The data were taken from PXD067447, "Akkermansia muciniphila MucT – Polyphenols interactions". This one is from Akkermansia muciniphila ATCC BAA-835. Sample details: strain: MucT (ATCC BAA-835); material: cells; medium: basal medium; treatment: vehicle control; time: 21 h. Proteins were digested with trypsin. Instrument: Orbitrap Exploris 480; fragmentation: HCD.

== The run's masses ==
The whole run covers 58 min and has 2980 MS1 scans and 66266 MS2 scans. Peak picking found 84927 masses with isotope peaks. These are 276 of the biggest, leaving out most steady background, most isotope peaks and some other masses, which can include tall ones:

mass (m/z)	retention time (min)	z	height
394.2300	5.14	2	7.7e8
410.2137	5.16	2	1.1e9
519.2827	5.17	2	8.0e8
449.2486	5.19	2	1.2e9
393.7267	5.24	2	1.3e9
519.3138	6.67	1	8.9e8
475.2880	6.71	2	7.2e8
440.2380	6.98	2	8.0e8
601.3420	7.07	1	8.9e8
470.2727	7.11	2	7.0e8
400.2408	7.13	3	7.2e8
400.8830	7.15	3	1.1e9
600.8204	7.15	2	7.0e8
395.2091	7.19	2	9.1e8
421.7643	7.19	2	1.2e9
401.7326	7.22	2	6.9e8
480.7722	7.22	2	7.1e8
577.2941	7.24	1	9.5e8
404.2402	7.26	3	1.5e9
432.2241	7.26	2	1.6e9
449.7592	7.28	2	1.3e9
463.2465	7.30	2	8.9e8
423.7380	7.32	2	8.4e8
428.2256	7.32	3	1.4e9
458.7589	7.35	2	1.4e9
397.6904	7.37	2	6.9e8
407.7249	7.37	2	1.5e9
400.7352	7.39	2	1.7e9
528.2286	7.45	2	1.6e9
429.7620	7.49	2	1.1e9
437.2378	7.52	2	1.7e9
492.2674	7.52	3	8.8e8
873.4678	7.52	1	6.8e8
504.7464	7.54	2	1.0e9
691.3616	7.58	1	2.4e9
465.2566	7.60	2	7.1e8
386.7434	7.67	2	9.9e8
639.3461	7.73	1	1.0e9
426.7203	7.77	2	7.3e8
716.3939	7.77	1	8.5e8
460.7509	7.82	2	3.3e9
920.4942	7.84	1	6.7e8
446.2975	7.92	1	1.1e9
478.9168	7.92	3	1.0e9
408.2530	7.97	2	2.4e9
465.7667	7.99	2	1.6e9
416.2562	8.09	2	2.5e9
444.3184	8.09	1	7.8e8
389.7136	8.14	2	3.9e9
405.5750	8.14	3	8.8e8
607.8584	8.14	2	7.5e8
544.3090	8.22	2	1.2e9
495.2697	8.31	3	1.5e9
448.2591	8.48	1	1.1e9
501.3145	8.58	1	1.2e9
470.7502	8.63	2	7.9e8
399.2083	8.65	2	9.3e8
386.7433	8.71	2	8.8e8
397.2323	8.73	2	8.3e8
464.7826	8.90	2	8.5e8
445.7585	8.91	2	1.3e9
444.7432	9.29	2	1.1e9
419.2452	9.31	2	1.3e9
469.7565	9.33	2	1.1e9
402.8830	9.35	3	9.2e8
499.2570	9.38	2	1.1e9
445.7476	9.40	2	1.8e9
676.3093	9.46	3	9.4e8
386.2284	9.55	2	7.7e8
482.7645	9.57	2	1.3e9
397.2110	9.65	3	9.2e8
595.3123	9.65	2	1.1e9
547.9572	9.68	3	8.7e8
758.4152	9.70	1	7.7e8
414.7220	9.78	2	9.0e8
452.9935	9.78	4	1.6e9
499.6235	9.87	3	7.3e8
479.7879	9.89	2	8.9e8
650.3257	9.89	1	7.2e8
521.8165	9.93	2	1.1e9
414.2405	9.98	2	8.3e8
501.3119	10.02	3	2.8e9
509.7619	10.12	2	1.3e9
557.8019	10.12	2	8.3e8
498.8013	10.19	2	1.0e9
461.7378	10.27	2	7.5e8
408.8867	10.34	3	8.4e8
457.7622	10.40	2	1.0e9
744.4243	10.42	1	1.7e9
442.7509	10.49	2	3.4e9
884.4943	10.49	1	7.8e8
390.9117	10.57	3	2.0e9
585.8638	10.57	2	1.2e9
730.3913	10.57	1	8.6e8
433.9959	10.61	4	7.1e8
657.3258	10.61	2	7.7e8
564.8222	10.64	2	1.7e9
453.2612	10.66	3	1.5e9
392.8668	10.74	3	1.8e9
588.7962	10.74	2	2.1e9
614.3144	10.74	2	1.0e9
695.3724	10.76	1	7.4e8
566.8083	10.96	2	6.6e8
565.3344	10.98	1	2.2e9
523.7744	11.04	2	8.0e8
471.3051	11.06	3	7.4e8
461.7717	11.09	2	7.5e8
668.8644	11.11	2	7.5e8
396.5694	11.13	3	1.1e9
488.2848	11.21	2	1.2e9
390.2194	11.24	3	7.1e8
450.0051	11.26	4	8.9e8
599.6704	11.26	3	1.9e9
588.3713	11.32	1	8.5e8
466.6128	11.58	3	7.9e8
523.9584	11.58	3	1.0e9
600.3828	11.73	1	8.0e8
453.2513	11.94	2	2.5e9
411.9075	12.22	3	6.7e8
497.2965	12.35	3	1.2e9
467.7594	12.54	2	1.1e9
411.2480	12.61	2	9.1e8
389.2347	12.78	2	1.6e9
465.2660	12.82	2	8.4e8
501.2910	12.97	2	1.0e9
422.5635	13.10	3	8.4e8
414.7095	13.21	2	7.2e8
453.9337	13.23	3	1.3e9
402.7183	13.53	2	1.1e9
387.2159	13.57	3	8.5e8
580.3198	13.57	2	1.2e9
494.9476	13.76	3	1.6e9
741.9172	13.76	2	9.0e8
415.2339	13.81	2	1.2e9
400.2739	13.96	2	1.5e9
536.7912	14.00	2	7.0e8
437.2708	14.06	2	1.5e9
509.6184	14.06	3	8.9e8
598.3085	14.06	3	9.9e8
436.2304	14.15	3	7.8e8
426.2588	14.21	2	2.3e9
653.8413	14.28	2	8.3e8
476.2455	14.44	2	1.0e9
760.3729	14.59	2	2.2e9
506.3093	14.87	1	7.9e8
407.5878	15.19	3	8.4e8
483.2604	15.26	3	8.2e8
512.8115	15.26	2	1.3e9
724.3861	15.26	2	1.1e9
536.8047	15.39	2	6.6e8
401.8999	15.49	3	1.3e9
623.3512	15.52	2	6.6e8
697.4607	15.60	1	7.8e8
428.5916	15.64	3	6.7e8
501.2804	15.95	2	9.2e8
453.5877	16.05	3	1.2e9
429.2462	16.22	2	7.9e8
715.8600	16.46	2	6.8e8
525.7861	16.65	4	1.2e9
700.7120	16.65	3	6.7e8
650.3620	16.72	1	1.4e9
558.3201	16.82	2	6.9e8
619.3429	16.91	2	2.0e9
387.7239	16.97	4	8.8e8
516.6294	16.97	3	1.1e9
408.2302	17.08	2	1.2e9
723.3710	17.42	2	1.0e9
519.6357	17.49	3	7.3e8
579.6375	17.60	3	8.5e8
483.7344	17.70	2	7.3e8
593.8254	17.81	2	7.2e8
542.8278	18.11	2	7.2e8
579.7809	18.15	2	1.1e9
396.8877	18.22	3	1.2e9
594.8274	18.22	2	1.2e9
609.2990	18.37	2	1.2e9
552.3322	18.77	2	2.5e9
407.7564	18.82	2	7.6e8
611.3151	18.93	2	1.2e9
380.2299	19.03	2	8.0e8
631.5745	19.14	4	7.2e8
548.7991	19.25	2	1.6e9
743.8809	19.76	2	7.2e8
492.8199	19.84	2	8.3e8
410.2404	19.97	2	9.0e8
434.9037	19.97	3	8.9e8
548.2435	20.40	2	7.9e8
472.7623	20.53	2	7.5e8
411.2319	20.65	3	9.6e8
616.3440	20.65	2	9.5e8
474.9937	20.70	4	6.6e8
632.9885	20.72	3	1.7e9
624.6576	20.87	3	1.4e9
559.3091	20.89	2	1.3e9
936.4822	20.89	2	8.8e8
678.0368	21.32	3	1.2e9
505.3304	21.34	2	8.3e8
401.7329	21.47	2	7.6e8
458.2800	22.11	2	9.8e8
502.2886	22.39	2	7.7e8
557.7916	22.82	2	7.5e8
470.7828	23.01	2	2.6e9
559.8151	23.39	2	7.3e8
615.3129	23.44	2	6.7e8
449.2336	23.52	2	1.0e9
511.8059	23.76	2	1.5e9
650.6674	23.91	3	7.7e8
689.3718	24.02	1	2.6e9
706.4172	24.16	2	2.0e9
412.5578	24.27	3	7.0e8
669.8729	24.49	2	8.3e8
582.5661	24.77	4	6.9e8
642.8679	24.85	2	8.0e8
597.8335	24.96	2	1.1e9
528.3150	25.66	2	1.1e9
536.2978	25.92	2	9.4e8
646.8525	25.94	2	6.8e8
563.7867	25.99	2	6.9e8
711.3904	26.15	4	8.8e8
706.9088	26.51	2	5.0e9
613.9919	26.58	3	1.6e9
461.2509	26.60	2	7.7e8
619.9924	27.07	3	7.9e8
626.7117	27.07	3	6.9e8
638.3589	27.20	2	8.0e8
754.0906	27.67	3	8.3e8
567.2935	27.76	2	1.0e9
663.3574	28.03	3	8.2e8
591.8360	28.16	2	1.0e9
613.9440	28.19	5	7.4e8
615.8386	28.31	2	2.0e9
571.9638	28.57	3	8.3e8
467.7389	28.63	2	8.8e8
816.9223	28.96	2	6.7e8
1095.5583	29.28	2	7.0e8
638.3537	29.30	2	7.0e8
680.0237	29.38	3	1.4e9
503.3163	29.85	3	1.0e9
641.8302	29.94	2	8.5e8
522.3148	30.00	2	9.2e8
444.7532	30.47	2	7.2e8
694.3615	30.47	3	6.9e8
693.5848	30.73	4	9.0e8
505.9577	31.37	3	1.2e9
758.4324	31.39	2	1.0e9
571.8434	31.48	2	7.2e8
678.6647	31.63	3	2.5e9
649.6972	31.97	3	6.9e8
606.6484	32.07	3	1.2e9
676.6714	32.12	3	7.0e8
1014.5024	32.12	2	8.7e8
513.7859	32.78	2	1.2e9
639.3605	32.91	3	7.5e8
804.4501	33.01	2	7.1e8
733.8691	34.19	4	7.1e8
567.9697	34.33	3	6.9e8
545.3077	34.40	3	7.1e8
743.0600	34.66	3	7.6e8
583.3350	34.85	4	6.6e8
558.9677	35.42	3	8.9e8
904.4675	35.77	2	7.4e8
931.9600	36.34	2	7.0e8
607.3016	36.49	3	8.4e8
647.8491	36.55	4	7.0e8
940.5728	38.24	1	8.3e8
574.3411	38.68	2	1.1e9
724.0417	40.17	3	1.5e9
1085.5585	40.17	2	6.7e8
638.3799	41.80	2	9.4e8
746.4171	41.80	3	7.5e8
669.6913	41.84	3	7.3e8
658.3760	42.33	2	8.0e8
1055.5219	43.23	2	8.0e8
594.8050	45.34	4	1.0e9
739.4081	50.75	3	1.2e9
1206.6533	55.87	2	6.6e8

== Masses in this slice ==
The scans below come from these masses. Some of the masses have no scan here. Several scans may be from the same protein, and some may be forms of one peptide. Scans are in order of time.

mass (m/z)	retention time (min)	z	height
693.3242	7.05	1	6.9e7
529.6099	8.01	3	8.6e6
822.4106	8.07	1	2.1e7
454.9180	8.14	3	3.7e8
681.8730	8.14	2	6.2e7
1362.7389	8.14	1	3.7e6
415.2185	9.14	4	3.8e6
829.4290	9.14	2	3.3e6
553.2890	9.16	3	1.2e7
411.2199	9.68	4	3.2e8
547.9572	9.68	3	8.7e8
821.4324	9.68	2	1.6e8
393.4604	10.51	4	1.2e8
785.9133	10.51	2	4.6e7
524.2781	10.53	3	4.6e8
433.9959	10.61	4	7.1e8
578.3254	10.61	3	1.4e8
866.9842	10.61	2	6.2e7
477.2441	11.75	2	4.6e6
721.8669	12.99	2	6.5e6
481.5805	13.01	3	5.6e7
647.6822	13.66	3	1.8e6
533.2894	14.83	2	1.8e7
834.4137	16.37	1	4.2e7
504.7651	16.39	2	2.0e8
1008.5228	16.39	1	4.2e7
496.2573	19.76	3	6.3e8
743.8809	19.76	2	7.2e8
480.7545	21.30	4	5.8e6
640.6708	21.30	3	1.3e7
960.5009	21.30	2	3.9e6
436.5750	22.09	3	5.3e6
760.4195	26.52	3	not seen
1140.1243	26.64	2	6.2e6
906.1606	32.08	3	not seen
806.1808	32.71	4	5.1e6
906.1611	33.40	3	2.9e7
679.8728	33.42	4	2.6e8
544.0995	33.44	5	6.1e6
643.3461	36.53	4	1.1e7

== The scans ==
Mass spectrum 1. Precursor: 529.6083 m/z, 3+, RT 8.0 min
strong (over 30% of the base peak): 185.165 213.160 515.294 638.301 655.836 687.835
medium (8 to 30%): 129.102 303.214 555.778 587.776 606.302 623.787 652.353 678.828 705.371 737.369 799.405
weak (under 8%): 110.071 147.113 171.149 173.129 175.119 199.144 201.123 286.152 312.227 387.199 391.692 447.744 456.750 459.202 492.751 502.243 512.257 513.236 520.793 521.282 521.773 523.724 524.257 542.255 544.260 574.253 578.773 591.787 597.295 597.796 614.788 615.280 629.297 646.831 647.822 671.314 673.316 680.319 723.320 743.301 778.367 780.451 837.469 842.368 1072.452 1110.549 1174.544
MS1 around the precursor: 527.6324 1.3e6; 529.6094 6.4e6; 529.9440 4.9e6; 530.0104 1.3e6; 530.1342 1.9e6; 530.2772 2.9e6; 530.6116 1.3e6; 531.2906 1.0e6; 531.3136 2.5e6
Top hit: IVVTSCM[+15.9949]GKHPDRK - almost certain
Ions assigned: [(147.113, "y1+"), (303.214, "y2+"), (515.294, "y4+"), (652.353, "y5+"), (780.451, "y6+"), (837.469, "y7+"), (492.751, "y8++"), (544.260, "y9++"), (1174.544, "y10+"), (587.776, "y10++"), (638.301, "y11++"), (687.835, "y12++"), (737.369, "y13++"), (213.160, "b2+"), (312.227, "b3+"), (129.102, "y1-H2O+"), (1110.549, "y10-CH4SO+"), (555.778, "y10-CH4SO++"), (578.773, "y10-H2O++"), (606.302, "y11-CH4SO++"), (629.297, "y11-H2O++"), (655.836, "y12-CH4SO++"), (678.828, "y12-H2O++"), (705.371, "y13-CH4SO++"), (185.165, "a2+"), (171.149, "VV-CO internal"), (173.129, "VT-CO internal"), (199.144, "VV internal"), (201.123, "VT internal"), (110.071, "imm. H")]

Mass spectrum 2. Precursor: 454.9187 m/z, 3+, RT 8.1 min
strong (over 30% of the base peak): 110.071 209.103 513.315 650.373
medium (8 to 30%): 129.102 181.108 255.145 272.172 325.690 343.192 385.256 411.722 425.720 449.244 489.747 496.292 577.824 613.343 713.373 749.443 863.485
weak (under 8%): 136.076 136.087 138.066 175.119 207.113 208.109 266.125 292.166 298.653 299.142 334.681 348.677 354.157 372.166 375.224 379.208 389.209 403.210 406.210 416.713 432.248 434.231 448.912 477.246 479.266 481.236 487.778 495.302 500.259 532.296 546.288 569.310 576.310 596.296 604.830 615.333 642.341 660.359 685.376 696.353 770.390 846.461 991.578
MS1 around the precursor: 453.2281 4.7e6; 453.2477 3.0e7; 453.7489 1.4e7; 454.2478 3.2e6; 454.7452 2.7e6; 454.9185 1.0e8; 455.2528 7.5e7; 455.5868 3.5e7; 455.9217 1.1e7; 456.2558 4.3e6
Top hit: HAYKNVHQIPR - almost certain
Ions assigned: [(175.119, "y1+"), (272.172, "y2+"), (385.256, "y3+"), (513.315, "y4+"), (650.373, "y5+"), (325.690, "y5++"), (749.443, "y6+"), (375.224, "y6++"), (863.485, "y7+"), (432.248, "y7++"), (991.578, "y8+"), (496.292, "y8++"), (577.824, "y9++"), (613.343, "y10++"), (209.103, "b2+"), (372.166, "b3+"), (500.259, "b4+"), (713.373, "b6+"), (425.720, "b7++"), (489.747, "b8++"), (546.288, "b9++"), (255.145, "y2-NH3+"), (495.302, "y4-H2O+"), (846.461, "y7-NH3+"), (487.778, "y8-NH3++"), (569.310, "y9-NH3++"), (604.830, "y10-NH3++"), (354.157, "b3-H2O+"), (596.296, "b5-H2O+"), (298.653, "b5-H2O++"), (299.142, "b5-NH3++"), (696.353, "b6-NH3+"), (348.677, "b6-NH3++"), (416.713, "b7-H2O++"), (481.236, "b8-NH3++"), (181.108, "a2+"), (685.376, "a6+"), (448.912, "parent-H2O+++"), (449.244, "parent-NH3+++"), (266.125, "HQ internal"), (292.166, "YK internal"), (379.208, "HQI internal"), (406.210, "YKN internal"), (477.246, "AYKN internal"), (110.071, "imm. H"), (136.076, "imm. Y")]

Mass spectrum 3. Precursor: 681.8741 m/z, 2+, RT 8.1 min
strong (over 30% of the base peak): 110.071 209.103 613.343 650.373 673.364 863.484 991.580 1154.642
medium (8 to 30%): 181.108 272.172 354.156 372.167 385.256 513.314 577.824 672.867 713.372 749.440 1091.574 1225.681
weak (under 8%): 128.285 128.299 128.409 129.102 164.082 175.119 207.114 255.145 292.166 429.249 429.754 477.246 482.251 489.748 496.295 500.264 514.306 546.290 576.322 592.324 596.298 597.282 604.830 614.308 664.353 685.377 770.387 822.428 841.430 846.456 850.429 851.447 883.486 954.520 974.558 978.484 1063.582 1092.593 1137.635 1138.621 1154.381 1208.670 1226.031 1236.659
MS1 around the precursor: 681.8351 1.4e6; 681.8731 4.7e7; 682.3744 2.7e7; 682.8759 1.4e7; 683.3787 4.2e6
The same neutral mass as scan 2, at another charge and at about the same time. The peaks in common include that scan's y4+, y5+, y6+, y7+, y8+, y8++, y9++ and y10++.
Top hit: HAYKNVHQIPR - almost certain
Ions assigned: [(175.119, "y1+"), (272.172, "y2+"), (385.256, "y3+"), (513.314, "y4+"), (650.373, "y5+"), (749.440, "y6+"), (863.484, "y7+"), (991.580, "y8+"), (496.295, "y8++"), (1154.642, "y9+"), (577.824, "y9++"), (1225.681, "y10+"), (613.343, "y10++"), (209.103, "b2+"), (372.167, "b3+"), (500.264, "b4+"), (614.308, "b5+"), (713.372, "b6+"), (850.429, "b7+"), (978.484, "b8+"), (489.748, "b8++"), (1091.574, "b9+"), (546.290, "b9++"), (255.145, "y2-NH3+"), (846.456, "y7-NH3+"), (974.558, "y8-NH3+"), (604.830, "y10-NH3++"), (354.156, "b3-H2O+"), (482.251, "b4-H2O+"), (596.298, "b5-H2O+"), (597.282, "b5-NH3+"), (181.108, "a2+"), (685.377, "a6+"), (1063.582, "a9+"), (672.867, "parent-H2O++"), (673.364, "parent-NH3++"), (292.166, "YK internal"), (477.246, "AYKN internal"), (110.071, "imm. H")]

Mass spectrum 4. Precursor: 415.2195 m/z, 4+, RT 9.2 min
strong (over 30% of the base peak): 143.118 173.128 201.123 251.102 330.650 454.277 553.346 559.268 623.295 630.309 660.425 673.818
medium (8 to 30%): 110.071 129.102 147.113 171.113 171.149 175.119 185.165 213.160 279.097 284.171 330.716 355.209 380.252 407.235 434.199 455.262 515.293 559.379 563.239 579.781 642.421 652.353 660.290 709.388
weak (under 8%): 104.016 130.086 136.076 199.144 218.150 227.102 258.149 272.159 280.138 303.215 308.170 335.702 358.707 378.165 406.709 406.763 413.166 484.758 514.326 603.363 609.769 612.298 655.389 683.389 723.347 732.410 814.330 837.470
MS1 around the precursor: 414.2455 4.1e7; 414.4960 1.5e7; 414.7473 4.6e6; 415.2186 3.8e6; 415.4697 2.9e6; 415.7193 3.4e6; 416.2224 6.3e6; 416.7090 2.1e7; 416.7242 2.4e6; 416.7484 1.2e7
Relative to scan 1, the neutral mass is about 71.05 Da heavier. The peaks in common include that scan's b2+, y1+, y2+, y4+, y5+ and y7+. Moved by the same mass, divided by the ion's charge: scan 1's y9++ to 579.781, y10++ to 623.295, y11++ to 673.818, y12++ to 723.347.
Top hit: IVVTSC[+71.0371]M[+15.9949]GKHPDRK - highly likely
Ions assigned: [(147.113, "y1+"), (303.215, "y2+"), (515.293, "y4+"), (258.149, "y4++"), (652.353, "y5+"), (837.470, "y7+"), (579.781, "y9++"), (623.295, "y10++"), (673.818, "y11++"), (723.347, "y12++"), (213.160, "b2+"), (129.102, "y1-H2O+"), (130.086, "y1-NH3+"), (612.298, "b11-NH3++"), (185.165, "a2+"), (110.071, "imm. H")]

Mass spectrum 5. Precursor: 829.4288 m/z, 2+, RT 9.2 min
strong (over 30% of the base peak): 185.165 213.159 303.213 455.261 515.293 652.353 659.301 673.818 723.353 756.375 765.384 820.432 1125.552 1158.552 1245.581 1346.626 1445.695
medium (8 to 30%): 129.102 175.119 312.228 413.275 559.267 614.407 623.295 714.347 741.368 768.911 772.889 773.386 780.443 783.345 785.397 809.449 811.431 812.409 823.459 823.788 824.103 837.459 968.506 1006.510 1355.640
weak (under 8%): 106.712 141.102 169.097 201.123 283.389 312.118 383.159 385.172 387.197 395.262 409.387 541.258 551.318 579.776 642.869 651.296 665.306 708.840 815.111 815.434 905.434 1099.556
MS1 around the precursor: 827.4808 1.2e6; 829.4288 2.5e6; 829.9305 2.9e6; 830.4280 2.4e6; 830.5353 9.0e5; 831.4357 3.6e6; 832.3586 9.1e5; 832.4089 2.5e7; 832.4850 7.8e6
The same neutral mass as scan 4, in a different charge state and at about the same time. Shared peaks include scan 4's y2+, y4+, y5+, y7+, y9++, y10++, y11++ and y12++.
Top hit: IVVTSC[+71.0371]M[+15.9949]GKHPDRK - highly likely
Ions assigned: [(303.213, "y2+"), (515.293, "y4+"), (652.353, "y5+"), (780.443, "y6+"), (837.459, "y7+"), (1158.552, "y9+"), (579.776, "y9++"), (1245.581, "y10+"), (623.295, "y10++"), (1346.626, "y11+"), (673.818, "y11++"), (1445.695, "y12+"), (723.353, "y12++"), (772.889, "y13++"), (213.159, "b2+"), (312.228, "b3+"), (413.275, "b4+"), (1006.510, "b9+"), (1355.640, "b12+"), (756.375, "b13++"), (129.102, "y1-H2O+"), (665.306, "y11-NH3++"), (714.347, "y12-H2O++"), (395.262, "b4-H2O+"), (1125.552, "b10-H2O+"), (185.165, "a2+"), (820.432, "parent-H2O++"), (201.123, "VT internal"), (773.386, "y13++ iso1")]

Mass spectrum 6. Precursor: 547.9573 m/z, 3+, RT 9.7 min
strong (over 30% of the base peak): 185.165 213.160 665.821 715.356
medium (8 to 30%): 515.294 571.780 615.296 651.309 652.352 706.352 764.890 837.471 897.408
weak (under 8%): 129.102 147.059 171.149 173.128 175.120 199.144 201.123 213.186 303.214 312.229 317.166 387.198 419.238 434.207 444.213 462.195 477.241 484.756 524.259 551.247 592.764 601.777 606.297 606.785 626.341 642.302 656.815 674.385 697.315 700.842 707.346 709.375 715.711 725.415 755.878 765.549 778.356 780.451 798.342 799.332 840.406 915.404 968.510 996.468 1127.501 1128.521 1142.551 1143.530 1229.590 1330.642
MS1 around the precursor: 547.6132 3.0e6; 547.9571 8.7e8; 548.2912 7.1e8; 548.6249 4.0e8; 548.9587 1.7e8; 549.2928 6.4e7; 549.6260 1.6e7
Against scan 5, the neutral mass is about 15.99 Da lighter. Shared peaks include scan 5's b2+, b3+, y2+, y4+, y5+, y6+ and y7+. Moved by the same mass, divided by the ion's charge: that scan's y9+ to 1142.551, y9++ to 571.780, y10+ to 1229.590, y10++ to 615.296, y11+ to 1330.642.
Top hit: IVVTSC[+71.0371]MGKHPDRK - highly likely
Ions assigned: [(303.214, "y2+"), (515.294, "y4+"), (652.352, "y5+"), (780.451, "y6+"), (837.471, "y7+"), (419.238, "y7++"), (968.510, "y8+"), (484.756, "y8++"), (1142.551, "y9+"), (571.780, "y9++"), (1229.590, "y10+"), (615.296, "y10++"), (1330.642, "y11+"), (665.821, "y11++"), (444.213, "y11+++"), (715.356, "y12++"), (477.241, "y12+++"), (764.890, "y13++"), (213.160, "b2+"), (312.229, "b3+"), (129.102, "y1-H2O+"), (606.297, "y10-H2O++"), (606.785, "y10-NH3++"), (656.815, "y11-H2O++"), (706.352, "y12-H2O++"), (755.878, "y13-H2O++"), (185.165, "a2+"), (171.149, "VV-CO internal"), (173.128, "VT-CO internal"), (199.144, "VV internal"), (201.123, "VT internal"), (317.166, "MGK internal")]

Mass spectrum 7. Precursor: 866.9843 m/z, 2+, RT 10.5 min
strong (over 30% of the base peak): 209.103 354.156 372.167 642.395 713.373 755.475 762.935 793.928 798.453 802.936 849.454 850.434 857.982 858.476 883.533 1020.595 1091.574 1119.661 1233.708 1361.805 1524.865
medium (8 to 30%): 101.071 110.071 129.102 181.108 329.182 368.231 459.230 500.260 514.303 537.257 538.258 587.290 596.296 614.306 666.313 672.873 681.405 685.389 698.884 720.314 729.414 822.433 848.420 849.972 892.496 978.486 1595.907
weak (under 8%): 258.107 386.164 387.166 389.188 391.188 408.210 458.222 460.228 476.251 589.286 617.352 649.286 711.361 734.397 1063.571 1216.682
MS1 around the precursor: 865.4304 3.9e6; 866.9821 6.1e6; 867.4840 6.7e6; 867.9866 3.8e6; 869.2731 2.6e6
Compared with scan 2, this peptide measures about 370.22 Da heavier. Shared peaks include that scan's b2+, b3+, b4+ and b6+. Shifted by that mass: that scan's y2+ to 642.395 (y5+ here), y3+ to 755.475 (y6+ here), y4+ to 883.533 (y7+ here), y5+ to 1020.595 (y8+ here), y6+ to 1119.661 (y9+ here).
Top hit: HAYKNVHQIPRLEK - almost certain
Ions assigned: [(642.395, "y5+"), (755.475, "y6+"), (883.533, "y7+"), (1020.595, "y8+"), (1119.661, "y9+"), (1233.708, "y10+"), (617.352, "y10++"), (1361.805, "y11+"), (681.405, "y11++"), (1524.865, "y12+"), (762.935, "y12++"), (1595.907, "y13+"), (798.453, "y13++"), (209.103, "b2+"), (372.167, "b3+"), (500.260, "b4+"), (614.306, "b5+"), (713.373, "b6+"), (850.434, "b7+"), (978.486, "b8+"), (1091.574, "b9+"), (672.873, "b11++"), (729.414, "b12++"), (793.928, "b13++"), (129.102, "y1-H2O+"), (1216.682, "y10-NH3+"), (354.156, "b3-H2O+"), (596.296, "b5-H2O+"), (181.108, "a2+"), (822.433, "a7+"), (857.982, "parent-H2O++"), (858.476, "parent-NH3++"), (101.071, "imm. Q"), (110.071, "imm. H")]

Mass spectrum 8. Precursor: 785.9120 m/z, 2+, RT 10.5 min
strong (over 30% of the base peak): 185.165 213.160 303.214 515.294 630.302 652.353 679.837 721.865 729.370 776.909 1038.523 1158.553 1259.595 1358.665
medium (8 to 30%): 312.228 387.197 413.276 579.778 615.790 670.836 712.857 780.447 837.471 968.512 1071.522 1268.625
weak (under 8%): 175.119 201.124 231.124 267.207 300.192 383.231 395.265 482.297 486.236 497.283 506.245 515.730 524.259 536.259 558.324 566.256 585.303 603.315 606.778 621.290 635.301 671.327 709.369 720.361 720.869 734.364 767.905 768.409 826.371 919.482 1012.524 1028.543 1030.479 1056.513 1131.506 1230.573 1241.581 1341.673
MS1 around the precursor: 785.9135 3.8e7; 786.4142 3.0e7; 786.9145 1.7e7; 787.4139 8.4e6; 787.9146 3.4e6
Against scan 1, this peptide measures about 15.99 Da lighter. Shared peaks include scan 1's b2+, b3+, y2+, y4+, y5+, y6+ and y7+. Moved by the same mass, divided by the ion's charge: scan 1's y9++ to 536.259, y10+ to 1158.553, y10++ to 579.778, y11++ to 630.302, y12++ to 679.837.
Top hit: IVVTSCMGKHPDRK - almost certain
Ions assigned: [(303.214, "y2+"), (515.294, "y4+"), (652.353, "y5+"), (780.447, "y6+"), (837.471, "y7+"), (968.512, "y8+"), (1071.522, "y9+"), (536.259, "y9++"), (1158.553, "y10+"), (579.778, "y10++"), (1259.595, "y11+"), (630.302, "y11++"), (1358.665, "y12+"), (679.837, "y12++"), (729.370, "y13++"), (213.160, "b2+"), (312.228, "b3+"), (413.276, "b4+"), (603.315, "b6+"), (734.364, "b7+"), (919.482, "b9+"), (1268.625, "b12+"), (712.857, "b13++"), (497.283, "y4-H2O+"), (1241.581, "y11-H2O+"), (621.290, "y11-H2O++"), (670.836, "y12-H2O++"), (671.327, "y12-NH3++"), (720.361, "y13-H2O++"), (395.265, "b4-H2O+"), (482.297, "b5-H2O+"), (585.303, "b6-H2O+"), (1038.523, "b10-H2O+"), (185.165, "a2+"), (776.909, "parent-H2O++"), (201.124, "VT internal"), (300.192, "VVT internal"), (506.245, "HPDR internal"), (720.869, "y13-H2O++ iso1")]

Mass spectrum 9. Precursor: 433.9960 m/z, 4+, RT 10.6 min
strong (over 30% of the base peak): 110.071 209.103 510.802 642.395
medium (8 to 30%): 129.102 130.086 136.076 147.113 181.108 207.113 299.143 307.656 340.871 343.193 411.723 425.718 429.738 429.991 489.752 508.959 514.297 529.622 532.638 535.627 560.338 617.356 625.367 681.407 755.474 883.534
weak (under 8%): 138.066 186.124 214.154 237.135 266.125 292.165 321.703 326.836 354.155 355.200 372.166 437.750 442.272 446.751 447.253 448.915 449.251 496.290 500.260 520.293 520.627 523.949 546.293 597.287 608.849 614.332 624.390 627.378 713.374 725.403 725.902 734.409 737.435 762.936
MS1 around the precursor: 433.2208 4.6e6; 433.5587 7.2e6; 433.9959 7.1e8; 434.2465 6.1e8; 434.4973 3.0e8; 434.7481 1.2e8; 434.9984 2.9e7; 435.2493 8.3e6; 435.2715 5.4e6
The same neutral mass as scan 7, at another charge and at about the same time. Recurring here: scan 7's b4+, b6+, y5+, y6+, y7+, y10++, y11++ and y12++.
Top hit: HAYKNVHQIPRLEK - almost certain
Ions assigned: [(147.113, "y1+"), (642.395, "y5+"), (321.703, "y5++"), (755.474, "y6+"), (883.534, "y7+"), (442.272, "y7++"), (510.802, "y8++"), (340.871, "y8+++"), (560.338, "y9++"), (617.356, "y10++"), (681.407, "y11++"), (762.936, "y12++"), (508.959, "y12+++"), (532.638, "y13+++"), (209.103, "b2+"), (372.166, "b3+"), (500.260, "b4+"), (307.656, "b5++"), (713.374, "b6+"), (425.718, "b7++"), (489.752, "b8++"), (326.836, "b8+++"), (546.293, "b9++"), (448.915, "b11+++"), (529.622, "b13+++"), (129.102, "y1-H2O+"), (130.086, "y1-NH3+"), (624.390, "y5-H2O+"), (625.367, "y5-NH3+"), (608.849, "y10-NH3++"), (354.155, "b3-H2O+"), (597.287, "b5-NH3+"), (299.143, "b5-NH3++"), (181.108, "a2+"), (429.738, "parent-NH3++++"), (237.135, "VH internal"), (266.125, "HQ internal"), (292.165, "YK internal"), (496.290, "PRLE internal"), (110.071, "imm. H"), (136.076, "imm. Y"), (429.991, "parent-NH3++++ iso1"), (449.251, "b11+++ iso1")]

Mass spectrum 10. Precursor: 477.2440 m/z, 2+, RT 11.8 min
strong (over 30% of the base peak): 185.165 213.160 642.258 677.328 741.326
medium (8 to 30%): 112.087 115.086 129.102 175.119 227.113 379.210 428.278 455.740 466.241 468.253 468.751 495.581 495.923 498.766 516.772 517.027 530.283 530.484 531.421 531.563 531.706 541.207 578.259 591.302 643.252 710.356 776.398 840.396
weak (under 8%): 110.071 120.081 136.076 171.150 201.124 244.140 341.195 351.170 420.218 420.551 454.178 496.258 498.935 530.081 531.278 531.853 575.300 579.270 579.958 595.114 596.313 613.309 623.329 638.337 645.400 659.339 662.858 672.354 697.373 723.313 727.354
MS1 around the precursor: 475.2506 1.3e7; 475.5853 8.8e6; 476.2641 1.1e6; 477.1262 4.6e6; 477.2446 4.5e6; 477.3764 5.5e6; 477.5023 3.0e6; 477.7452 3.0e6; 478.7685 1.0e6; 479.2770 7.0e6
Relative to scan 8, the neutral mass is about 617.34 Da lighter. Shared peaks include that scan's b2+. Moved by the same mass: that scan's y8+ to 351.170 (y3+ here), y9+ to 454.178 (y4+ here), y10+ to 541.207 (y5+ here), y11+ to 642.258 (y6+ here), y12+ to 741.326 (y7+ here).
Top hit: IVVTSCM[+15.9949]GK - almost certain
Ions assigned: [(351.170, "y3+"), (454.178, "y4+"), (541.207, "y5+"), (642.258, "y6+"), (741.326, "y7+"), (840.396, "y8+"), (213.160, "b2+"), (129.102, "y1-H2O+"), (578.259, "y6-CH4SO+"), (677.328, "y7-CH4SO+"), (723.313, "y7-H2O+"), (776.398, "y8-CH4SO+"), (185.165, "a2+")]

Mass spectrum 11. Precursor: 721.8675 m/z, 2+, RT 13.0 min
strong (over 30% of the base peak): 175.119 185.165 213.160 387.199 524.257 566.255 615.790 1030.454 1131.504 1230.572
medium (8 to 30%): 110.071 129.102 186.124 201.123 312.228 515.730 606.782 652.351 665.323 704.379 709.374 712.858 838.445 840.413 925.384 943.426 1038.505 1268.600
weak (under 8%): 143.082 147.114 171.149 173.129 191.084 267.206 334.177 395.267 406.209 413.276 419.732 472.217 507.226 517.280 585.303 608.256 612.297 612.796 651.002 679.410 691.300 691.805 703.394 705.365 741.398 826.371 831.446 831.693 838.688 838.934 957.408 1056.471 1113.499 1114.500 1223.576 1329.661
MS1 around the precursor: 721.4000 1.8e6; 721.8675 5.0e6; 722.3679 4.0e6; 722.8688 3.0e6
Against scan 8, the neutral mass is about 128.09 Da lighter. Recurring here: scan 8's b2+, b3+ and b4+. Shifted by that mass: scan 8's y2+ to 175.119 (y1+ here), y4+ to 387.199 (y3+ here), y5+ to 524.257 (y4+ here), y6+ to 652.351 (y5+ here), y7+ to 709.374 (y6+ here).
Top hit: IVVTSCMGKHPDR - almost certain
Ions assigned: [(175.119, "y1+"), (387.199, "y3+"), (524.257, "y4+"), (652.351, "y5+"), (709.374, "y6+"), (840.413, "y7+"), (943.426, "y8+"), (472.217, "y8++"), (1030.454, "y9+"), (515.730, "y9++"), (1131.504, "y10+"), (566.255, "y10++"), (1230.572, "y11+"), (615.790, "y11++"), (665.323, "y12++"), (213.160, "b2+"), (312.228, "b3+"), (413.276, "b4+"), (507.226, "y4-NH3+"), (1113.499, "y10-H2O+"), (606.782, "y11-H2O++"), (395.267, "b4-H2O+"), (585.303, "b6-H2O+"), (185.165, "a2+"), (712.858, "parent-H2O++"), (173.129, "VT-CO internal"), (186.124, "GK internal"), (201.123, "VT internal"), (110.071, "imm. H"), (1114.500, "y10-H2O+ iso1")]

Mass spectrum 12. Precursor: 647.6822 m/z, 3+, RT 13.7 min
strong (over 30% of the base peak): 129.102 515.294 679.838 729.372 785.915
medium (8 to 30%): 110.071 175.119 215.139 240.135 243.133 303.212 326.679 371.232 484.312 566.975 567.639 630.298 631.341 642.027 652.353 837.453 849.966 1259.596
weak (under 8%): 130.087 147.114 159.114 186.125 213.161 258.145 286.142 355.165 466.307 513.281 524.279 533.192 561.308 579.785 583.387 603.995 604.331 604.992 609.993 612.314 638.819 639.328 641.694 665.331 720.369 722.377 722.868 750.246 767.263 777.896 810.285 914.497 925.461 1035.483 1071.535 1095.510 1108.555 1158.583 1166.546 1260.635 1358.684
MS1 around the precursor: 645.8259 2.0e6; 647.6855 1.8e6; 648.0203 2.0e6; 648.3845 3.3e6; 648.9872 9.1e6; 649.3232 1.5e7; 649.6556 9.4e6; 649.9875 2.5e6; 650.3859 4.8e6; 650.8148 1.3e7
Relative to scan 8, this peptide measures about 370.22 Da heavier. The peaks in common include that scan's y7+, y9+, y10++, y11+, y11++, y12+, y12++ and y13++. Moved by the same mass: that scan's b2+ to 583.387 (b5+ here).
Top hit: LEKIVVTSCMGKHPDRK - highly likely
Ions assigned: [(147.114, "y1+"), (303.212, "y2+"), (515.294, "y4+"), (652.353, "y5+"), (326.679, "y5++"), (837.453, "y7+"), (1071.535, "y9+"), (579.785, "y10++"), (1259.596, "y11+"), (630.298, "y11++"), (1358.684, "y12+"), (679.838, "y12++"), (729.372, "y13++"), (785.915, "y14++"), (524.279, "y14+++"), (849.966, "y15++"), (566.975, "y15+++"), (914.497, "y16++"), (609.993, "y16+++"), (243.133, "b2+"), (371.232, "b3+"), (484.312, "b4+"), (583.387, "b5+"), (129.102, "y1-H2O+"), (130.087, "y1-NH3+"), (720.369, "y13-H2O++"), (466.307, "b4-H2O+"), (215.139, "a2+"), (641.694, "parent-H2O+++"), (186.125, "GK internal"), (213.161, "IV internal"), (240.135, "EK-H2O internal"), (258.145, "EK internal"), (110.071, "imm. H"), (642.027, "parent-H2O+++ iso1")]

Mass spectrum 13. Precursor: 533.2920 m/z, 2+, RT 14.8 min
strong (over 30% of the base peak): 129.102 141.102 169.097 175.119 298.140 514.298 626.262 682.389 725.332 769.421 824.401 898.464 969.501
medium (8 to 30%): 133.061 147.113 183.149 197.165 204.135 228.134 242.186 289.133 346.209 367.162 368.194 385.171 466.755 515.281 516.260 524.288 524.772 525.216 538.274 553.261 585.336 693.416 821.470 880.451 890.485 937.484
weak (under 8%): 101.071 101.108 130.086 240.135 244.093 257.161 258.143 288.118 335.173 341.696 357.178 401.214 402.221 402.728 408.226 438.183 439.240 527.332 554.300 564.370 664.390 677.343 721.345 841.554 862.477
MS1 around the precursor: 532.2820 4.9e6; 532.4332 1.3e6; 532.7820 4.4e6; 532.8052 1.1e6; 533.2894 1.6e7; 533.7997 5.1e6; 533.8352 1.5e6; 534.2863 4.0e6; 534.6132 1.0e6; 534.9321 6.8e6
Top hit: KIVVTSCMGK - almost certain
Ions assigned: [(147.113, "y1+"), (204.135, "y2+"), (335.173, "y3+"), (438.183, "y4+"), (525.216, "y5+"), (626.262, "y6+"), (725.332, "y7+"), (824.401, "y8+"), (937.484, "y9+"), (242.186, "b2+"), (129.102, "y1-H2O+"), (130.086, "y1-NH3+"), (101.108, "a1+"), (524.288, "parent-H2O++")]

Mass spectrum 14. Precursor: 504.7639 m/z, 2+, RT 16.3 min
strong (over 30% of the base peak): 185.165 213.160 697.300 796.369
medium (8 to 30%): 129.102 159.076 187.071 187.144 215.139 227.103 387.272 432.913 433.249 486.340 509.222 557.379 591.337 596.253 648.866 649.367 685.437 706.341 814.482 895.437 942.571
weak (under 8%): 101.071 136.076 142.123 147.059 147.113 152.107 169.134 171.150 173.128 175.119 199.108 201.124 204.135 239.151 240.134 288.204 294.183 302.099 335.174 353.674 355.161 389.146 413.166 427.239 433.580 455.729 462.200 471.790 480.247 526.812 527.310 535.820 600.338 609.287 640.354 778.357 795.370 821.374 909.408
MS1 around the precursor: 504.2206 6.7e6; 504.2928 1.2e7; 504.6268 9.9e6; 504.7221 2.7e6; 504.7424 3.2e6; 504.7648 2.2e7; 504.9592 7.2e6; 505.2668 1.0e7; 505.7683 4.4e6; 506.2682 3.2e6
Compared with scan 6, the neutral mass is about 633.34 Da lighter. Recurring here: that scan's b2+. Moved by the same mass: that scan's y6+ to 147.113 (y1+ here), y7+ to 204.135 (y2+ here), y8+ to 335.174 (y3+ here), y9+ to 509.222 (y4+ here), y10+ to 596.253 (y5+ here).
Top hit: IVVTSC[+71.0371]MGK - highly likely
Ions assigned: [(147.113, "y1+"), (204.135, "y2+"), (335.174, "y3+"), (509.222, "y4+"), (596.253, "y5+"), (697.300, "y6+"), (796.369, "y7+"), (895.437, "y8+"), (213.160, "b2+"), (129.102, "y1-H2O+"), (778.357, "y7-H2O+"), (185.165, "a2+"), (173.128, "VT-CO internal"), (201.124, "VT internal"), (462.200, "VTSC[+71.0371] internal")]

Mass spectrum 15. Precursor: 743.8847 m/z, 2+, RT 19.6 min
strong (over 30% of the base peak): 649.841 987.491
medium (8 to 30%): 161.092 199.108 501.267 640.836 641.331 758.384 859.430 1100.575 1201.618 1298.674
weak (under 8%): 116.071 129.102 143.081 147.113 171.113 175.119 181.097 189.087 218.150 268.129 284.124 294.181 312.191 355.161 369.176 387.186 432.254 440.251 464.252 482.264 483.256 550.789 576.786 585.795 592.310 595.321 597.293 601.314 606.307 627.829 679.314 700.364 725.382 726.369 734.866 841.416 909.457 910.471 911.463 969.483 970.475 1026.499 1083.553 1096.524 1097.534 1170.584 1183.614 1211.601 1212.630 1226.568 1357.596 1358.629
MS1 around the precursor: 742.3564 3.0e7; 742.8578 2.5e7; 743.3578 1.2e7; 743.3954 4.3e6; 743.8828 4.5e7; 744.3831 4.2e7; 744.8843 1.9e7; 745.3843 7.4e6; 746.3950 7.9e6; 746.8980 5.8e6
Top hit: STPTLQTYYREK - almost certain
Ions assigned: [(147.113, "y1+"), (432.254, "y3+"), (595.321, "y4+"), (758.384, "y5+"), (859.430, "y6+"), (987.491, "y7+"), (1100.575, "y8+"), (550.789, "y8++"), (1201.618, "y9+"), (601.314, "y9++"), (1298.674, "y10+"), (649.841, "y10++"), (700.364, "y11++"), (189.087, "b2+"), (387.186, "b4+"), (1211.601, "b10+"), (606.307, "b10++"), (129.102, "y1-H2O+"), (841.416, "y6-H2O+"), (969.483, "y7-H2O+"), (1083.553, "y8-NH3+"), (1183.614, "y9-H2O+"), (592.310, "y9-H2O++"), (640.836, "y10-H2O++"), (641.331, "y10-NH3++"), (268.129, "b3-H2O+"), (369.176, "b4-H2O+"), (482.264, "b5-H2O+"), (161.092, "a2+"), (171.113, "TP-CO internal"), (181.097, "TP-H2O internal"), (199.108, "TP internal"), (294.181, "PTL-H2O internal"), (312.191, "PTL internal"), (440.251, "PTLQ internal")]

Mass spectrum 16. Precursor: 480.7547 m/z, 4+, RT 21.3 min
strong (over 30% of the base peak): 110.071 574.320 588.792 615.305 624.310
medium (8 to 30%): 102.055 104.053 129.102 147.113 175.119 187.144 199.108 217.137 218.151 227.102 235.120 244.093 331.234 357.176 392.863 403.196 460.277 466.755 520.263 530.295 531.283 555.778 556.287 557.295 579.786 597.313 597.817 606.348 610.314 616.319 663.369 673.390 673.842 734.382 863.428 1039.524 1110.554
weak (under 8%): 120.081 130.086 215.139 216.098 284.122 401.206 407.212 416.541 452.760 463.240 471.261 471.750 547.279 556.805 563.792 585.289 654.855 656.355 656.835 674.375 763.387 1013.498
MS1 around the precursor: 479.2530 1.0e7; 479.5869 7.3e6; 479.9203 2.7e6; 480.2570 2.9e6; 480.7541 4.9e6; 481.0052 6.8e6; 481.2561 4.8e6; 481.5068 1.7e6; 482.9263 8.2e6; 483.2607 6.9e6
Top hit: HPDRKQAVEDAVNEIAK - almost certain
Ions assigned: [(147.113, "y1+"), (218.151, "y2+"), (331.234, "y3+"), (460.277, "y4+"), (574.320, "y5+"), (673.390, "y6+"), (235.120, "b2+"), (466.755, "b8++"), (531.283, "b9++"), (588.792, "b10++"), (392.863, "b10+++"), (624.310, "b11++"), (416.541, "b11+++"), (673.842, "b12++"), (129.102, "y1-H2O+"), (130.086, "y1-NH3+"), (557.295, "y5-NH3+"), (656.355, "y6-NH3+"), (579.786, "b10-H2O++"), (615.305, "b11-H2O++"), (216.098, "NE-CO internal"), (244.093, "NE internal"), (357.176, "NEI internal"), (102.055, "imm. E"), (110.071, "imm. H")]

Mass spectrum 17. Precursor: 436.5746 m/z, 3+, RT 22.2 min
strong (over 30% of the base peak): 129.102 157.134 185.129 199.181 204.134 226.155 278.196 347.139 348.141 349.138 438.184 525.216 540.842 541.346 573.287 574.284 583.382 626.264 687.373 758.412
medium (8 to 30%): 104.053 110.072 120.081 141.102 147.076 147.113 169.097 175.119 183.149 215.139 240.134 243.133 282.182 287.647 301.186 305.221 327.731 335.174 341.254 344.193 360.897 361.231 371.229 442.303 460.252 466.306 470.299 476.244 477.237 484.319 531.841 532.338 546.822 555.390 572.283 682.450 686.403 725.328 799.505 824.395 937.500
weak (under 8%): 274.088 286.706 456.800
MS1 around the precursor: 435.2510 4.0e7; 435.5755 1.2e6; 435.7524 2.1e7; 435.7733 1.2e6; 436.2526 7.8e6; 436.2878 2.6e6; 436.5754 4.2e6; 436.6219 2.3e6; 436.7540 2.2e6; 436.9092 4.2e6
Relative to scan 13, this peptide measures about 242.13 Da heavier. Recurring here: scan 13's y1+, y2+, y3+, y4+, y5+, y6+, y7+ and y8+. Moved by the same mass: scan 13's b2+ to 484.319 (b4+ here).
Top hit: LEKIVVTSCMGK - almost certain
Ions assigned: [(147.113, "y1+"), (204.134, "y2+"), (335.174, "y3+"), (438.184, "y4+"), (525.216, "y5+"), (626.264, "y6+"), (725.328, "y7+"), (824.395, "y8+"), (243.133, "b2+"), (371.229, "b3+"), (484.319, "b4+"), (583.382, "b5+"), (682.450, "b6+"), (129.102, "y1-H2O+"), (466.306, "b4-H2O+"), (215.139, "a2+"), (555.390, "a5+"), (341.254, "KIV internal"), (470.299, "EKIV internal"), (104.053, "imm. M")]

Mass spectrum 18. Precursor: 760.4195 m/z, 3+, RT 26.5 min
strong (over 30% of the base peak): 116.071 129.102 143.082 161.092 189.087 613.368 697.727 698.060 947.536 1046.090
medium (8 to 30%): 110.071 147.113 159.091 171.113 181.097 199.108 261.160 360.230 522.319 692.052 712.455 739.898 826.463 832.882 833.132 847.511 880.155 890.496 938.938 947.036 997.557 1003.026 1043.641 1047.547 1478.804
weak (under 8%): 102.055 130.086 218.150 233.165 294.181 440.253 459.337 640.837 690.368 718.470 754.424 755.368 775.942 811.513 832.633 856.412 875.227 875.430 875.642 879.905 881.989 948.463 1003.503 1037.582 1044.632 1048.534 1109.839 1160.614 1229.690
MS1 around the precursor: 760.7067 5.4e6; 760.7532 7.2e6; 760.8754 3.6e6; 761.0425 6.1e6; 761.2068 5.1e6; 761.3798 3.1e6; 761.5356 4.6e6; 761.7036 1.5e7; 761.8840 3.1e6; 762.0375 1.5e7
Compared with scan 15, this peptide measures about 792.48 Da heavier. The peaks in common include that scan's b2+ and y1+. Shifted by that mass, divided by the ion's charge: scan 15's y8++ to 947.036 (y16++ here), y9++ to 997.557 (y17++ here), y10++ to 1046.090 (y18++ here).
Top hit: STPTLQTYYREKVVPGLQAK - almost certain
Ions assigned: [(147.113, "y1+"), (218.150, "y2+"), (613.368, "y6+"), (811.513, "y8+"), (775.942, "y13++"), (826.463, "y14++"), (890.496, "y15++"), (947.036, "y16++"), (997.557, "y17++"), (1046.090, "y18++"), (697.727, "y18+++"), (189.087, "b2+"), (129.102, "y1-H2O+"), (130.086, "y1-NH3+"), (881.989, "y15-NH3++"), (1037.582, "y18-NH3++"), (161.092, "a2+"), (754.424, "parent-H2O+++"), (440.253, "PTLQ internal"), (102.055, "imm. E"), (698.060, "y18+++ iso1"), (947.536, "y16++ iso1")]

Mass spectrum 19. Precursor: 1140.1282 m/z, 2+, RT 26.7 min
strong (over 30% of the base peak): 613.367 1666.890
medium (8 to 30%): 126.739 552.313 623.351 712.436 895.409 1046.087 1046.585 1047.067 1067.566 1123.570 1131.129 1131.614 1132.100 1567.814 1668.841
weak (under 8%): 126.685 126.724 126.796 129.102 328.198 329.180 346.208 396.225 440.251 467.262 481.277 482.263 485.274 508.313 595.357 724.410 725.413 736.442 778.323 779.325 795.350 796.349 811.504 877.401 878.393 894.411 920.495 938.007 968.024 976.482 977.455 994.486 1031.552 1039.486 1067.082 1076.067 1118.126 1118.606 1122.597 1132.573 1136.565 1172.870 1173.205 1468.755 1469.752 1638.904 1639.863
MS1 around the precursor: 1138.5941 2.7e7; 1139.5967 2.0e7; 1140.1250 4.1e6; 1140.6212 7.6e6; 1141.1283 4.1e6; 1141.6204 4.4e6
The same neutral mass as scan 18, at another charge and at about the same time. Shared peaks include that scan's y6+, y8+ and y18++.
Top hit: STPTLQTYYREKVVPGLQAK - highly likely
Ions assigned: [(346.208, "y3+"), (613.367, "y6+"), (712.436, "y7+"), (811.504, "y8+"), (1046.087, "y18++"), (1468.755, "b12+"), (1567.814, "b13+"), (1666.890, "b14+"), (1031.552, "b18++"), (1067.082, "b19++"), (129.102, "y1-H2O+"), (328.198, "y3-H2O+"), (329.180, "y3-NH3+"), (482.263, "b5-H2O+"), (1131.129, "parent-H2O++"), (1131.614, "parent-NH3++"), (396.225, "PGLQ internal"), (440.251, "PTLQ internal"), (467.262, "PGLQA internal"), (1046.585, "y18++ iso1"), (1469.752, "b12+ iso1")]

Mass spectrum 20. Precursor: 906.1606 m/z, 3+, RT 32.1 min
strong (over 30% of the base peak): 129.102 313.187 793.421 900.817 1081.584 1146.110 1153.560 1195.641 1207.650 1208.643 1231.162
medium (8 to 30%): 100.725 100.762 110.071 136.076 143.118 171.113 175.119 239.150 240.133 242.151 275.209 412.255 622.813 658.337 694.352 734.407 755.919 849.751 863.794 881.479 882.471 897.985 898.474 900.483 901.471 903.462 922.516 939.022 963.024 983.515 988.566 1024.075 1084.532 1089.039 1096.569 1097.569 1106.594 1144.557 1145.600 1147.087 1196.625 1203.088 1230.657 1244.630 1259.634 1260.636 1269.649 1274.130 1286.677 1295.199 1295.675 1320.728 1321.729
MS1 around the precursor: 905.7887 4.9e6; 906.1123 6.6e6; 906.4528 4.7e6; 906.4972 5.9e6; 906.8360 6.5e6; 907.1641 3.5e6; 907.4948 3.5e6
Top hit: KQAVEDAVNEIAKITGQKPSVTYAR - highly likely
Ions assigned: [(175.119, "y1+"), (793.421, "y7+"), (1106.594, "y10+"), (1207.650, "y11+"), (1320.728, "y12+"), (1145.600, "y21++"), (1230.657, "y23++"), (1084.532, "b10+"), (898.474, "b17++"), (239.150, "b2-H2O+"), (240.133, "b2-NH3+"), (1146.110, "b22-NH3++"), (900.483, "parent-NH3+++"), (313.187, "KPS internal"), (412.255, "KPSV internal"), (136.076, "imm. Y"), (900.817, "parent-NH3+++ iso1"), (1208.643, "y11+ iso1"), (1321.729, "y12+ iso1")]

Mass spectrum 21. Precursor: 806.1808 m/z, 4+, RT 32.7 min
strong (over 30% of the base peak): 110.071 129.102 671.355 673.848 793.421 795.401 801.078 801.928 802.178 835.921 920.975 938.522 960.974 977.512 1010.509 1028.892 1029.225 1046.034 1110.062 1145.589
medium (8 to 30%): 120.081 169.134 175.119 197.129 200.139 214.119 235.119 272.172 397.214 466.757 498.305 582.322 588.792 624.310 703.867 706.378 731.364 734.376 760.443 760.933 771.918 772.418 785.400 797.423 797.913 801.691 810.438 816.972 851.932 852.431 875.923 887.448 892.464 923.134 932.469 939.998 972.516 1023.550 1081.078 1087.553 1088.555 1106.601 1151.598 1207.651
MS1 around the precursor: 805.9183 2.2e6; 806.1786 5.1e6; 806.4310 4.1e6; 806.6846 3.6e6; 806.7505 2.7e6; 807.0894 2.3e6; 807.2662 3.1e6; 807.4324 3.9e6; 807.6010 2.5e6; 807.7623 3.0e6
Relative to scan 20, the neutral mass is about 505.23 Da heavier. The peaks in common include scan 20's y1+, y7+, y10+, y11+ and y21++.
Top hit: HPDRKQAVEDAVNEIAKITGQKPSVTYAR - almost certain
Ions assigned: [(175.119, "y1+"), (793.421, "y7+"), (397.214, "y7++"), (1106.601, "y10+"), (1207.651, "y11+"), (760.443, "y14++"), (816.972, "y15++"), (938.522, "y17++"), (1081.078, "y20++"), (1145.589, "y21++"), (1028.892, "y28+++"), (771.918, "y28++++"), (235.119, "b2+"), (466.757, "b8++"), (588.792, "b10++"), (624.310, "b11++"), (673.848, "b12++"), (795.401, "b14++"), (851.932, "b15++"), (887.448, "b16++"), (810.438, "b22+++"), (801.691, "parent-H2O++++"), (801.928, "parent-NH3++++"), (110.071, "imm. H"), (802.178, "parent-NH3++++ iso1"), (852.431, "b15++ iso1"), (1029.225, "y28+++ iso1")]

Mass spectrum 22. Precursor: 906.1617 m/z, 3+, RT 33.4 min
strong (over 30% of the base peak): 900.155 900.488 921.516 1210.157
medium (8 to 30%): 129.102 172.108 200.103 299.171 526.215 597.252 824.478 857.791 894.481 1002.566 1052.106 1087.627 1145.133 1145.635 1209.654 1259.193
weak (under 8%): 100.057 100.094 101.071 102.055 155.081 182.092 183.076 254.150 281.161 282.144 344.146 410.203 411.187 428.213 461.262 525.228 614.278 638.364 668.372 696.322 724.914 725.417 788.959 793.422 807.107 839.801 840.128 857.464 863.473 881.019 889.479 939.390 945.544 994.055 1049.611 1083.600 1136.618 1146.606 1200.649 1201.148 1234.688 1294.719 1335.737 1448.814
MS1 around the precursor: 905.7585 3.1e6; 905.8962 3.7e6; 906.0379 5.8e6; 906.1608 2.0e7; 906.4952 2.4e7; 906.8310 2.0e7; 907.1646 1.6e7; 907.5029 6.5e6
Top hit: QAVEDAVNEIAKITGQKPSVTYARK - almost certain
Ions assigned: [(638.364, "y5+"), (921.516, "y8+"), (461.262, "y8++"), (1049.611, "y9+"), (1234.688, "y11+"), (1335.737, "y12+"), (668.372, "y12++"), (1448.814, "y13+"), (724.914, "y13++"), (788.959, "y14++"), (881.019, "y16++"), (945.544, "y17++"), (1002.566, "y18++"), (1052.106, "y19++"), (1087.627, "y20++"), (1145.133, "y21++"), (1209.654, "y22++"), (1259.193, "y23++"), (1294.719, "y24++"), (863.473, "y24+++"), (200.103, "b2+"), (299.171, "b3+"), (428.213, "b4+"), (614.278, "b6+"), (129.102, "y1-H2O+"), (994.055, "y18-NH3++"), (1136.618, "y21-NH3++"), (1200.649, "y22-H2O++"), (1201.148, "y22-NH3++"), (182.092, "b2-H2O+"), (183.076, "b2-NH3+"), (281.161, "b3-H2O+"), (282.144, "b3-NH3+"), (410.203, "b4-H2O+"), (411.187, "b4-NH3+"), (525.228, "b5-H2O+"), (526.215, "b5-NH3+"), (597.252, "b6-NH3+"), (696.322, "b7-NH3+"), (889.479, "b17-H2O++"), (101.071, "a1+"), (172.108, "a2+"), (900.155, "parent-H2O+++"), (900.488, "parent-NH3+++"), (344.146, "VED internal"), (102.055, "imm. E"), (725.417, "y13++ iso1"), (1145.635, "y21++ iso1"), (1210.157, "y22++ iso1")]

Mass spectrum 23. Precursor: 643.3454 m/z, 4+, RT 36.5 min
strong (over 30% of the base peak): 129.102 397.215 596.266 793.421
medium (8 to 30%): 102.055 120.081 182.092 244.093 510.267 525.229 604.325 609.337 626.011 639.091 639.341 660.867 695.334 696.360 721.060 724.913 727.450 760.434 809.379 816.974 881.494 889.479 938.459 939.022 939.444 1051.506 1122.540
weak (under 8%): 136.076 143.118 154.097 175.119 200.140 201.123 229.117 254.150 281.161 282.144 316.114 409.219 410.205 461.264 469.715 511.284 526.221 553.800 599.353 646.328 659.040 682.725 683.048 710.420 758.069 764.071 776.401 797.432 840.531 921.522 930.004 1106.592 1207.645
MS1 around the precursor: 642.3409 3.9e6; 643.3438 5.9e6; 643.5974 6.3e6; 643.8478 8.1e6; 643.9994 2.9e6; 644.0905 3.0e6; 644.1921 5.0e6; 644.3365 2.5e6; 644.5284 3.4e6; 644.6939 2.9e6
Top hit: QAVEDAVNE[-18.0106]IAKITGQKPSVTYAR - about even / QAVE[-18.0106]DAVNEIAKITGQKPSVTYAR - less likely / QAVED[-18.0106]AVNEIAKITGQKPSVTYAR - less likely
Ions assigned, taking the likeliest candidate: [(175.119, "y1+"), (409.219, "y3+"), (510.267, "y4+"), (609.337, "y5+"), (793.421, "y7+"), (397.215, "y7++"), (921.522, "y8+"), (461.264, "y8++"), (1106.592, "y10+"), (553.800, "y10++"), (1207.645, "y11+"), (604.325, "y11++"), (660.867, "y12++"), (724.913, "y13++"), (760.434, "y14++"), (816.974, "y15++"), (758.069, "y21+++"), (1051.506, "b10+"), (1122.540, "b11+"), (889.479, "b17++"), (182.092, "b2-H2O+"), (281.161, "b3-H2O+"), (282.144, "b3-NH3+"), (410.205, "b4-H2O+"), (525.229, "b5-H2O+"), (596.266, "b6-H2O+"), (695.334, "b7-H2O+"), (809.379, "b8-H2O+"), (639.091, "parent-NH3++++"), (200.140, "AK internal"), (201.123, "VT internal"), (229.117, "VE internal"), (316.114, "EDA internal"), (102.055, "imm. E"), (136.076, "imm. Y"), (639.341, "parent-NH3++++ iso1")]

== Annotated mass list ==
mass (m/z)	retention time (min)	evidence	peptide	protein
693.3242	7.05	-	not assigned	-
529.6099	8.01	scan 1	IVVTSCM[+15.9949]GKHPDRK	rplE
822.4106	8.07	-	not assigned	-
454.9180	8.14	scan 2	HAYKNVHQIPR	rplE
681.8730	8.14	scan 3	HAYKNVHQIPR	rplE
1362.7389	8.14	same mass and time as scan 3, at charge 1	HAYKNVHQIPR	rplE
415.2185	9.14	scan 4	IVVTSC[+71.0371]M[+15.9949]GKHPDRK	rplE
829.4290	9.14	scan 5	IVVTSC[+71.0371]M[+15.9949]GKHPDRK	rplE
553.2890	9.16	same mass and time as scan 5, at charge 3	IVVTSC[+71.0371]M[+15.9949]GKHPDRK	rplE
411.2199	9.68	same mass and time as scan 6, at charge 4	IVVTSC[+71.0371]MGKHPDRK	rplE
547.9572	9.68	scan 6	IVVTSC[+71.0371]MGKHPDRK	rplE
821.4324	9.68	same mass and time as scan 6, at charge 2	IVVTSC[+71.0371]MGKHPDRK	rplE
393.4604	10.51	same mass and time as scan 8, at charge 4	IVVTSCMGKHPDRK	rplE
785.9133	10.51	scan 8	IVVTSCMGKHPDRK	rplE
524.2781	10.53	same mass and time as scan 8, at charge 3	IVVTSCMGKHPDRK	rplE
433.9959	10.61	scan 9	HAYKNVHQIPRLEK	rplE
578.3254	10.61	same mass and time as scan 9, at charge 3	HAYKNVHQIPRLEK	rplE
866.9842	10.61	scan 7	HAYKNVHQIPRLEK	rplE
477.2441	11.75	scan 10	IVVTSCM[+15.9949]GK	rplE
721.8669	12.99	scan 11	IVVTSCMGKHPDR	rplE
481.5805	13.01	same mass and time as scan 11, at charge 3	IVVTSCMGKHPDR	rplE
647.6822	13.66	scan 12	LEKIVVTSCMGKHPDRK	rplE
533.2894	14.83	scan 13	KIVVTSCMGK	rplE
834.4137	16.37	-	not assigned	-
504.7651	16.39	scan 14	IVVTSC[+71.0371]MGK	rplE
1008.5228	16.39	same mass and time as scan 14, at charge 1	IVVTSC[+71.0371]MGK	rplE
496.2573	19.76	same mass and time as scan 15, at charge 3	STPTLQTYYREK	rplE
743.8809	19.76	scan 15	STPTLQTYYREK	rplE
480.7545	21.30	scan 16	HPDRKQAVEDAVNEIAK	rplE
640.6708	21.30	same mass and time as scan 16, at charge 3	HPDRKQAVEDAVNEIAK	rplE
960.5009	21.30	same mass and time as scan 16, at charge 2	HPDRKQAVEDAVNEIAK	rplE
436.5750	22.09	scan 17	LEKIVVTSCMGK	rplE
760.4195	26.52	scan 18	STPTLQTYYREKVVPGLQAK	rplE
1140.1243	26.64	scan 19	STPTLQTYYREKVVPGLQAK	rplE
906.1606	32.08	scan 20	KQAVEDAVNEIAKITGQKPSVTYAR	rplE
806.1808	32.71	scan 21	HPDRKQAVEDAVNEIAKITGQKPSVTYAR	rplE
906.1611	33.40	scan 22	QAVEDAVNEIAKITGQKPSVTYARK	rplE
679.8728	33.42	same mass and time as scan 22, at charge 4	QAVEDAVNEIAKITGQKPSVTYARK	rplE
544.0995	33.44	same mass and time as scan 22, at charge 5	QAVEDAVNEIAKITGQKPSVTYARK	rplE
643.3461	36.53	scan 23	QAVEDAVNE[-18.0106]IAKITGQKPSVTYAR (only a guess)	rplE, if the peptide is right

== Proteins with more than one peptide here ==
- Scans 1, 2, 3, 4, 5, 6, 7, 8, 9, 10, 11, 12, 13, 14, 15, 16, 17, 18, 19, 20, 21 and 22: 14 peptides of Large ribosomal subunit protein uL5 (rplE, B2UQM3). These scans cover residues 2-74 of its 193 residues. Scan 23 may belong here too.